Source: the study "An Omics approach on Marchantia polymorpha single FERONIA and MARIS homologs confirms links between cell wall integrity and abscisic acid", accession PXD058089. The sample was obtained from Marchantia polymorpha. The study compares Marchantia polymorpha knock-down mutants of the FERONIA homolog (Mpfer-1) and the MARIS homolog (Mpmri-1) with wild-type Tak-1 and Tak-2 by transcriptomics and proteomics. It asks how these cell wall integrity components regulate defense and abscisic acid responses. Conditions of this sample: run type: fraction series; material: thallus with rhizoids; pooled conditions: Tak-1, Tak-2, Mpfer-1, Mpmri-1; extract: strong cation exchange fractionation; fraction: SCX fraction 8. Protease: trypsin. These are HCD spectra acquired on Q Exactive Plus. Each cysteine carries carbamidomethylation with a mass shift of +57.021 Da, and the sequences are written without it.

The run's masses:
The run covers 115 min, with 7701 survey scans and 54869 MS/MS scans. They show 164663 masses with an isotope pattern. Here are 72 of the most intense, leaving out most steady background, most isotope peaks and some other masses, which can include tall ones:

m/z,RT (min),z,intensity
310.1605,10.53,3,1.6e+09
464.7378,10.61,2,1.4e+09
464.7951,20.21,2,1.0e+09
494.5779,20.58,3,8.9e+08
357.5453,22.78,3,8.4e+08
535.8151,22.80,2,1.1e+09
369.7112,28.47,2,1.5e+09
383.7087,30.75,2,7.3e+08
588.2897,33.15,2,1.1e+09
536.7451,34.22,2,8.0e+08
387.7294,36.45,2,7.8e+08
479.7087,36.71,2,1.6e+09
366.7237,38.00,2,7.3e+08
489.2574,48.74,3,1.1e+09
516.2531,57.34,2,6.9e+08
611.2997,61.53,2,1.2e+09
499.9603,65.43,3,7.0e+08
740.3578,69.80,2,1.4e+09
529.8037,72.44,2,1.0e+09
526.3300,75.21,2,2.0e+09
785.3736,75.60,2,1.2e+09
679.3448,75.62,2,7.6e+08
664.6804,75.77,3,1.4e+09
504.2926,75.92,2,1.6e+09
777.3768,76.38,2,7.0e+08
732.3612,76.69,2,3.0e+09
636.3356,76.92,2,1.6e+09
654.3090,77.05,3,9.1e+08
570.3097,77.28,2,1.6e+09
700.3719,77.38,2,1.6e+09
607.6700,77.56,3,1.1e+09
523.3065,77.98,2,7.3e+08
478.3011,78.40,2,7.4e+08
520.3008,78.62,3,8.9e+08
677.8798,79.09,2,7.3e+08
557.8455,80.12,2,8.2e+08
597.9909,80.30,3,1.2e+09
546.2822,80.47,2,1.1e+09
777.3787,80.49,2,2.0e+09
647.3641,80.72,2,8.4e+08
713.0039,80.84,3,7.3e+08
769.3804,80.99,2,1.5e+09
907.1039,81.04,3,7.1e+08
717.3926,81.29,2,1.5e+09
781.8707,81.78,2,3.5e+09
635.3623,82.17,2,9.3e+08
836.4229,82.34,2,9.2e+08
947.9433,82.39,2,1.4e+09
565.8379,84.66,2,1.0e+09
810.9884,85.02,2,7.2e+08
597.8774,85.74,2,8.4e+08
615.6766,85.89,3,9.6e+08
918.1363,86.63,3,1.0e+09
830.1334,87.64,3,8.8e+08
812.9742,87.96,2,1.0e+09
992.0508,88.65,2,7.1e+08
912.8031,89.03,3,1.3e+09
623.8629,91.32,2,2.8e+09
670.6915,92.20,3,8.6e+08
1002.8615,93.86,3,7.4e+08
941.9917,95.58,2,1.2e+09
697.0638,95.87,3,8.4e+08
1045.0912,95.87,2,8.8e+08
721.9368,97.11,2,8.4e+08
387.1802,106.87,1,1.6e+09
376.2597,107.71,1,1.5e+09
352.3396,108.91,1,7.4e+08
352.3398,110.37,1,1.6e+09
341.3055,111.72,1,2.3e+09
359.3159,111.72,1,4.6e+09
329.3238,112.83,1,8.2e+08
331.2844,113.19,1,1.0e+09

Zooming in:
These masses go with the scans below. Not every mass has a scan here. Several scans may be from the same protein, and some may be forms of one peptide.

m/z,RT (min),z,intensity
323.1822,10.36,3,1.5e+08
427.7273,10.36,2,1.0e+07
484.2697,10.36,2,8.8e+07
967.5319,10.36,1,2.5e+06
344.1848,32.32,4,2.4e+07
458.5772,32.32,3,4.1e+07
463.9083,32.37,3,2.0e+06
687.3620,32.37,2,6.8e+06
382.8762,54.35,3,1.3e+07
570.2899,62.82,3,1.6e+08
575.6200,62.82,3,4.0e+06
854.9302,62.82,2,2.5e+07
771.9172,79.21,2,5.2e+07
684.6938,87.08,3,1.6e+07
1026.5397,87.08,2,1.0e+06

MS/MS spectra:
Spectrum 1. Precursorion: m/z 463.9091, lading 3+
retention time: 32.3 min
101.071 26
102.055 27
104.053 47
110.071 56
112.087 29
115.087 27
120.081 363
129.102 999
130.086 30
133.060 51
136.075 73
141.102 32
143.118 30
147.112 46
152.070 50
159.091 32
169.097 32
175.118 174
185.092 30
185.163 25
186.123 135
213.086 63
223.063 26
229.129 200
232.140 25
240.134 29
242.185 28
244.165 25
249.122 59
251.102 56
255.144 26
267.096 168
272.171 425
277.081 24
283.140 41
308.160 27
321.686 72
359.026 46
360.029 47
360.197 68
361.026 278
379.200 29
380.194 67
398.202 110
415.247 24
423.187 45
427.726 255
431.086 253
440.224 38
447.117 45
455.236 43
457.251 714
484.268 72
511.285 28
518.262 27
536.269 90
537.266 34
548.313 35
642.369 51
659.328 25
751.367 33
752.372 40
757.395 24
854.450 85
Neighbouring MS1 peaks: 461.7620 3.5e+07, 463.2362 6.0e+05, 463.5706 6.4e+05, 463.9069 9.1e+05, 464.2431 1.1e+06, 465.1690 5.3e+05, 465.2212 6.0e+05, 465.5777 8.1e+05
Annotation: nothing assigned
Top hit: none found

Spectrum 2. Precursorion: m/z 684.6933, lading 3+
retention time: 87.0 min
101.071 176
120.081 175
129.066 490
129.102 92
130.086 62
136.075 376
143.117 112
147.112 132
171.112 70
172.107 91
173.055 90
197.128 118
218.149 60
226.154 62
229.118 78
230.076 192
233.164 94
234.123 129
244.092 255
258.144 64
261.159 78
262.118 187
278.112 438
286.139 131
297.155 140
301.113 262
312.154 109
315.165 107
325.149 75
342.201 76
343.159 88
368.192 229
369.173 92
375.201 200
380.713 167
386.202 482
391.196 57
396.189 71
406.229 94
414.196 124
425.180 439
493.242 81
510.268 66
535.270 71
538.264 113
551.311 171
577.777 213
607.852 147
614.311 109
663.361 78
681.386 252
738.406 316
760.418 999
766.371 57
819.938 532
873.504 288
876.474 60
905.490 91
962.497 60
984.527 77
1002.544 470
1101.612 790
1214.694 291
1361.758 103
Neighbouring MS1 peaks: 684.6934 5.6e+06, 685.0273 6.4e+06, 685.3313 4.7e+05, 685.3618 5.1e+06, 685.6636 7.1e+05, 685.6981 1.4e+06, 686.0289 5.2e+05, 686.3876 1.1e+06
Annotation: 147.11 (y1 +K), 218.15 (y2 +A), 406.23 (y4 +TS), 535.27 (y5 +E), 663.36 (y6 +K), 760.42 (y7 +P), 380.71 (y7^2+), 873.50 (y8 +I), 1002.54 (y9 +E), 1101.61 (y10 +V), 551.31 (y10^2+), 1214.69 (y11 +I), 607.85 (y11^2+), 1361.76 (y12 +F), 681.39 (y12^2+), 738.41 (y13^2+ +N), 819.94 (y14^2+ +Y), 876.47 (y15^2+ +L), 962.50 (y17^2+ +DG), 129.07 (b2 +AG), 244.09 (b3 +D), 301.11 (b4 +G), 414.20 (b5 +L), 129.10 (y1-H2O), 130.09 (y1-NH3), 984.53 (y9-H2O), 396.19 (b5-H2O), 101.07 (a2), 386.20 (a5), 143.12 (internal GL-CO), 171.11 (internal GL), 173.06 (internal GD), 226.15 (internal PK), 229.12 (internal VE), 230.08 (internal GDG), 233.16 (internal FI-CO), 234.12 (internal NF-CO), 258.14 (internal KE), 261.16 (internal FI), 262.12 (internal NF), 278.11 (internal YN), 286.14 (internal DGL), 342.20 (internal IVE), 343.16 (internal GDGL), 375.20 (internal NFI), 391.20 (internal LYN), 425.18 (internal YNF), 538.26 (internal LYNF), 614.31 (internal PKETSA), 120.08 (F immonium), 136.08 (Y immonium)
Top hit: AGDGLYNFIVEIPKETSAK [very strong]

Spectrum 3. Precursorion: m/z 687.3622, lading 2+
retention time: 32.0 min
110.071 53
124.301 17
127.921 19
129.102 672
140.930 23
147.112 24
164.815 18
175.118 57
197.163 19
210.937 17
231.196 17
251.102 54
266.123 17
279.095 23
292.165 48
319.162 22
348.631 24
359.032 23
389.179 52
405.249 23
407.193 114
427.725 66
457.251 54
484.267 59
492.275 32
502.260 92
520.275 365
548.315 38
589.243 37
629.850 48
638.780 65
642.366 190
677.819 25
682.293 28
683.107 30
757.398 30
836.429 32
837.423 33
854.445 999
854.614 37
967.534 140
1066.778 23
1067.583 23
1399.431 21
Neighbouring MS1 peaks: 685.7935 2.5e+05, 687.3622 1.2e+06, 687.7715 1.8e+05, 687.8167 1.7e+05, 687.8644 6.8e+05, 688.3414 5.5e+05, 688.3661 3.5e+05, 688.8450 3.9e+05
Annotation: 175.12 (y1 +R), 457.25 (y4 +PAN), 642.37 (y6 +GK), 757.40 (y7 +D), 854.45 (y8 +P), 427.73 (y8^2+), 967.53 (y9 +I), 484.27 (y9^2+), 548.32 (y10^2+ +K), 629.85 (y11^2+ +Y), 279.10 (b2 +DY), 407.19 (b3 +K), 520.28 (b4 +I), 836.43 (y8-H2O), 837.42 (y8-NH3), 389.18 (b3-H2O), 502.26 (b4-H2O), 251.10 (a2), 292.17 (internal YK), 405.25 (internal YKI)
Top hit: DYKIPDGKPANR [very strong]

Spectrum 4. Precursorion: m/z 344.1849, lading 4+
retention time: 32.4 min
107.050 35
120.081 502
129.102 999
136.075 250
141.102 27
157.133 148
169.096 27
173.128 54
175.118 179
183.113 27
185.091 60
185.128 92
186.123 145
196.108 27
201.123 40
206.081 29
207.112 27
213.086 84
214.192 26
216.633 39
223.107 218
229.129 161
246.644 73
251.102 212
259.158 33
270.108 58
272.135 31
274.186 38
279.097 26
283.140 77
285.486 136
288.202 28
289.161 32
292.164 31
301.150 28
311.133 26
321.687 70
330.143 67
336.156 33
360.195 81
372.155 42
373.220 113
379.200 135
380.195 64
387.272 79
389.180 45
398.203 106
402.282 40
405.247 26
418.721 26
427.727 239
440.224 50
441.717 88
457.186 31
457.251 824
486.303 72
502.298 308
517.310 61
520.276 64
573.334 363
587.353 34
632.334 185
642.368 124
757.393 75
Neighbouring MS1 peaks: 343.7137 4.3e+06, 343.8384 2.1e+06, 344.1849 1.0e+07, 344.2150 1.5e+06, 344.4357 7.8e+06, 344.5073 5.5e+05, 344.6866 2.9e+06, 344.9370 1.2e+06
Same neutral mass as scan 3, in a different charge state and at about the same time. Shared peaks include that scan's b2, b4, y1, y4, y6, y7 and y8^2+.
Annotation: 175.12 (y1 +R), 289.16 (y2 +N), 360.20 (y3 +A), 457.25 (y4 +P), 229.13 (y4^2+), 642.37 (y6 +GK), 321.69 (y6^2+), 757.39 (y7 +D), 379.20 (y7^2+), 427.73 (y8^2+ +P), 285.49 (y8^3+), 279.10 (b2 +DY), 520.28 (b4 +KI), 272.14 (y2-NH3), 440.22 (y4-NH3), 418.72 (y8-H2O^2+), 389.18 (b3-H2O), 251.10 (a2), 270.11 (internal PDG), 283.14 (internal PAN), 301.15 (internal DGK), 398.20 (internal PDGK), 405.25 (internal YKI), 502.30 (internal YKIP), 136.08 (Y immonium)
Top hit: DYKIPDGKPANR [very strong]

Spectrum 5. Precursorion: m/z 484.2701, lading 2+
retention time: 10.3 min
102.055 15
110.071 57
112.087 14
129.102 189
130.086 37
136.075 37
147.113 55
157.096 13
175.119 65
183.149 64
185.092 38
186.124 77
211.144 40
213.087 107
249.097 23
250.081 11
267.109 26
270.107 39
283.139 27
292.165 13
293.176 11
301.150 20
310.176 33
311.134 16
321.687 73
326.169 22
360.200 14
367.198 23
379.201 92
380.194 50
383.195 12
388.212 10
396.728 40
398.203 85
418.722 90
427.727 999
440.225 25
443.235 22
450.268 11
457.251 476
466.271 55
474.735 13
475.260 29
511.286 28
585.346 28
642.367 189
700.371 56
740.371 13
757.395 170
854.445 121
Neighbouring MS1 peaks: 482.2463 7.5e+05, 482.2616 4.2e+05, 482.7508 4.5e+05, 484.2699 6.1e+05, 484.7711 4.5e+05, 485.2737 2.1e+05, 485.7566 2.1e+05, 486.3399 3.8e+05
Against scan 3, the neutral mass is about 406.18 Da lighter. The peaks in common include that scan's y1, y4, y6, y7, y8 and y8^2+.
Annotation: 175.12 (y1 +R), 360.20 (y3 +AN), 457.25 (y4 +P), 585.35 (y5 +K), 293.18 (y5^2+), 642.37 (y6 +G), 321.69 (y6^2+), 757.40 (y7 +D), 379.20 (y7^2+), 854.45 (y8 +P), 427.73 (y8^2+), 211.14 (b2 +IP), 326.17 (b3 +D), 383.20 (b4 +G), 511.29 (b5 +K), 440.23 (y4-NH3), 740.37 (y7-NH3), 418.72 (y8-H2O^2+), 388.21 (b8-H2O^2+), 183.15 (a2), 475.26 (p-H2O^2+), 185.09 (internal PD-CO), 186.12 (internal GK), 213.09 (internal PD), 270.11 (internal PDG), 283.14 (internal PAN), 301.15 (internal DGK), 398.20 (internal PDGK), 112.09 (R-NH3 immonium)
Top hit: IPDGKPANR [very strong]

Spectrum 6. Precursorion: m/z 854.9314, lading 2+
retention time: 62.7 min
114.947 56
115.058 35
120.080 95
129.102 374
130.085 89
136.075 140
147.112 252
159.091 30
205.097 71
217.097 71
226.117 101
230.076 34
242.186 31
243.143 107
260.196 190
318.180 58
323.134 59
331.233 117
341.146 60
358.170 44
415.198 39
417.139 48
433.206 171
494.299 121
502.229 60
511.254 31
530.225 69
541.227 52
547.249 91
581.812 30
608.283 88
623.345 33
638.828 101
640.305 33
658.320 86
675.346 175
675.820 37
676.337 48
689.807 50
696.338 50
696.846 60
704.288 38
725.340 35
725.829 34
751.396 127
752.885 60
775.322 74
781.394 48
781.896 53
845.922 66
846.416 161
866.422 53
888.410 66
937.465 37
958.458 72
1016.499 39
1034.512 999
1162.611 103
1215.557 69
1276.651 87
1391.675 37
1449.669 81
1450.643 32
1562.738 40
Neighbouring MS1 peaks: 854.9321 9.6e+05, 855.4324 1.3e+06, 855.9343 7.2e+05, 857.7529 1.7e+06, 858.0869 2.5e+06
Annotation: 147.11 (y1 +K), 260.20 (y2 +L), 331.23 (y3 +A), 494.30 (y4 +Y), 623.35 (y5 +E), 751.40 (y6 +Q), 866.42 (y7 +D), 937.47 (y8 +A), 1034.51 (y9 +P), 1162.61 (y10 +K), 581.81 (y10^2+), 1276.65 (y11 +N), 638.83 (y11^2+), 1391.68 (y12 +D), 696.34 (y12^2+), 752.89 (y13^2+ +L), 781.39 (y14^2+ +G), 205.10 (b2 +FG), 318.18 (b3 +L), 433.21 (b4 +D), 547.25 (b5 +N), 675.35 (b6 +K), 958.46 (b9 +PAD), 1215.56 (b11 +QE), 608.28 (b11^2+), 689.81 (b12^2+ +Y), 1449.67 (b13 +A), 725.34 (b13^2+), 1562.74 (b14 +L), 129.10 (y1-H2O), 130.09 (y1-NH3), 242.19 (y2-H2O), 1016.50 (y9-H2O), 415.20 (b4-H2O), 530.23 (b5-NH3), 658.32 (b6-NH3), 845.92 (p-H2O^2+), 846.42 (p-NH3^2+), 230.08 (internal DN), 243.14 (internal NK), 358.17 (internal DNK), 541.23 (internal PADQE), 704.29 (internal PADQEY), 120.08 (F immonium), 136.08 (Y immonium), 696.85 (y12^2+ iso1), 781.90 (y14^2+ iso1)
Top hit: FGLDNKPADQEYALK [very strong]

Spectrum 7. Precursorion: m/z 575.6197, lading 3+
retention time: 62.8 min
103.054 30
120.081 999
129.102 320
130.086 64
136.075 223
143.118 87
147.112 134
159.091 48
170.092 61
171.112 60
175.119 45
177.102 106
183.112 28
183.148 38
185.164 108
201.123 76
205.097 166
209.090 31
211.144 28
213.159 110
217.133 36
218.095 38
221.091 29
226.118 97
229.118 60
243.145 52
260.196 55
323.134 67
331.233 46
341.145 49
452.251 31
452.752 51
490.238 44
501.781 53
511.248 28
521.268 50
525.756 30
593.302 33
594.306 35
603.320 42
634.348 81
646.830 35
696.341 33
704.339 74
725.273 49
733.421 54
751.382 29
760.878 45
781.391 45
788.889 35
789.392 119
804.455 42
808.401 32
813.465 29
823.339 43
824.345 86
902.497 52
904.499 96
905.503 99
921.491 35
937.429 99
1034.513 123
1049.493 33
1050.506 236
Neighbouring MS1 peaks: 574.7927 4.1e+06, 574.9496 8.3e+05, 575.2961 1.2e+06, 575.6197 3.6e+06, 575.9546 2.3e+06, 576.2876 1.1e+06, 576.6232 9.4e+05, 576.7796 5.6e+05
Compared with scan 6, the neutral mass is about 15.99 Da heavier. Recurring here: that scan's b2, y1, y2 and y3. Shifted by that mass, divided by the ion's charge: scan 6's y9 to 1050.51, y11^2+ to 646.83, y12^2+ to 704.34, y13^2+ to 760.88, y14^2+ to 789.39.
Annotation: 147.11 (y1 +K), 260.20 (y2 +L), 331.23 (y3 +A), 1050.51 (y9), 525.76 (y9^2+), 646.83 (y11^2+ +NK), 704.34 (y12^2+ +D), 760.88 (y13^2+ +L), 789.39 (y14^2+ +G), 205.10 (b2 +FG), 129.10 (y1-H2O), 130.09 (y1-NH3), 177.10 (a2), 143.12 (internal GL-CO), 171.11 (internal GL), 201.12 (internal LD-CO), 229.12 (internal LD), 243.15 (internal NK), 120.08 (F immonium), 136.08 (Y immonium)
Top hit: FGLDNKP(+15.99)ADQEYALK [moderate]

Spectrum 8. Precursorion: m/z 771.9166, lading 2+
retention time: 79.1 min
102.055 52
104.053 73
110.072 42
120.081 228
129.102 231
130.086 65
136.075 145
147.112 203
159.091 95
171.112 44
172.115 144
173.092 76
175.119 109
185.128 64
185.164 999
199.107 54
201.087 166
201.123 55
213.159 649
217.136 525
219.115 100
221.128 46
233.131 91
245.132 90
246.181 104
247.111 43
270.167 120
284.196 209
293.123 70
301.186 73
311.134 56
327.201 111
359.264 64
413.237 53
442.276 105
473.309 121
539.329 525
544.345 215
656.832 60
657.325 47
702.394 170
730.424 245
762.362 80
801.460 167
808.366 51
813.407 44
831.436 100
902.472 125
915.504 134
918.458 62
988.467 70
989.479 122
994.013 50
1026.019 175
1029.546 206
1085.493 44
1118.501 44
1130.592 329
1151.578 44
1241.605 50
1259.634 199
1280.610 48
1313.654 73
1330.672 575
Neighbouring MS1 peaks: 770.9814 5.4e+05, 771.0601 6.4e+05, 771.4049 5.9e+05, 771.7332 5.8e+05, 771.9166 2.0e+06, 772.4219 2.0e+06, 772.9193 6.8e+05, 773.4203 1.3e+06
Annotation: 147.11 (y1 +K), 246.18 (y2 +V), 359.26 (y3 +L), 473.31 (y4 +N), 544.35 (y5 +A), 730.42 (y6 +W), 801.46 (y7 +A), 915.50 (y8 +N), 1029.55 (y9 +N), 1130.59 (y10 +T), 1259.63 (y11 +E), 1330.67 (y12 +A), 213.16 (b2 +VI), 284.20 (b3 +A), 413.24 (b4 +E), 813.41 (b8), 129.10 (y1-H2O), 130.09 (y1-NH3), 1313.65 (y12-NH3), 656.83 (y12-H2O^2+), 657.33 (y12-NH3^2+), 185.16 (a2), 173.09 (internal AE-CO), 185.13 (internal IA), 201.09 (internal AE), 327.20 (internal NLV), 102.06 (E immonium), 159.09 (W immonium)
Top hit: VIAETNNAWANLVK [very strong]

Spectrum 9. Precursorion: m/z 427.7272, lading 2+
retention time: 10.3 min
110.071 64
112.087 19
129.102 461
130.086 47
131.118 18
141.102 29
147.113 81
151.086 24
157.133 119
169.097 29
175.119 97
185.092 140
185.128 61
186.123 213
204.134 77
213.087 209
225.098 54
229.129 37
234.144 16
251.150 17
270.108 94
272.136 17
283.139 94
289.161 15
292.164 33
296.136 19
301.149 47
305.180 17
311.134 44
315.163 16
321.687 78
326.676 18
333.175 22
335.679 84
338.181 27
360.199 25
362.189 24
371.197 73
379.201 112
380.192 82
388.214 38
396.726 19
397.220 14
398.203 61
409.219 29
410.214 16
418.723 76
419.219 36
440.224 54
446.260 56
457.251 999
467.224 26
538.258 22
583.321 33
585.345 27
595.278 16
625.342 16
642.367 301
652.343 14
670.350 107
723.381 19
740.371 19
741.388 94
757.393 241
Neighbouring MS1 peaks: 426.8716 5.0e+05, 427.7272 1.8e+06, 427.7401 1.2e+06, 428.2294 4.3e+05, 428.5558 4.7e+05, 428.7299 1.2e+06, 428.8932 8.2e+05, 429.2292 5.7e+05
Compared with scan 5, the neutral mass is about 113.09 Da lighter. The two peak together, so the shorter may have broken off the longer in the ion source. The peaks in common include that scan's y1, y3, y4, y5, y6, y6^2+, y7 and y7^2+. Moved by the same mass: scan 5's b3 to 213.09 (b2 here), b4 to 270.11 (b3 here), b5 to 398.20 (b4 here).
Annotation: 175.12 (y1 +R), 289.16 (y2 +N), 360.20 (y3 +A), 457.25 (y4 +P), 229.13 (y4^2+), 585.35 (y5 +K), 642.37 (y6 +G), 321.69 (y6^2+), 757.39 (y7 +D), 379.20 (y7^2+), 213.09 (b2 +PD), 270.11 (b3 +G), 398.20 (b4 +K), 272.14 (y2-NH3), 440.22 (y4-NH3), 625.34 (y6-NH3), 740.37 (y7-NH3), 380.19 (b4-H2O), 185.09 (a2), 418.72 (p-H2O^2+), 141.10 (internal PA-CO), 169.10 (internal PA), 186.12 (internal GK), 283.14 (internal PAN), 301.15 (internal DGK), 112.09 (R-NH3 immonium)
Top hit: PDGKPANR [very strong]

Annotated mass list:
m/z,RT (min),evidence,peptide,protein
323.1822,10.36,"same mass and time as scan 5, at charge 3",IPDGKPANR,inorganic diphosphatase (A0A176VZA4)
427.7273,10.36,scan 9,PDGKPANR,inorganic diphosphatase (A0A176VZA4)
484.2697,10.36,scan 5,IPDGKPANR,inorganic diphosphatase (A0A176VZA4)
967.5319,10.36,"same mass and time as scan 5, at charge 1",IPDGKPANR,inorganic diphosphatase (A0A176VZA4)
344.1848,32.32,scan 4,DYKIPDGKPANR,inorganic diphosphatase (A0A176VZA4)
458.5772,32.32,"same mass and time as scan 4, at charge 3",DYKIPDGKPANR,inorganic diphosphatase (A0A176VZA4)
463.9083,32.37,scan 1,unknown,-
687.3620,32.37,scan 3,DYKIPDGKPANR,inorganic diphosphatase (A0A176VZA4)
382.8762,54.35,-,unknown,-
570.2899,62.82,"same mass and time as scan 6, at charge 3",FGLDNKPADQEYALK,inorganic diphosphatase (A0A176VZA4)
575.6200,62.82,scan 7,FGLDNKP(+15.99)ADQEYALK (uncertain),"inorganic diphosphatase (A0A176VZA4), if the peptide is right"
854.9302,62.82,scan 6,FGLDNKPADQEYALK,inorganic diphosphatase (A0A176VZA4)
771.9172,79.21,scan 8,VIAETNNAWANLVK,inorganic diphosphatase (A0A176VZA4)
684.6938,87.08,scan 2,AGDGLYNFIVEIPKETSAK,inorganic diphosphatase (A0A176VZA4)
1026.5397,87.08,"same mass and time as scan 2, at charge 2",AGDGLYNFIVEIPKETSAK,inorganic diphosphatase (A0A176VZA4)

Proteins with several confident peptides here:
- Scans 2, 3, 4, 5, 6, 8 and 9: 6 peptides of inorganic diphosphatase (AXG93_2210s1200, A0A176VZA4). These scans cover residues 549-567 and 698-738 of its 749 residues. Scan 7 may belong here too.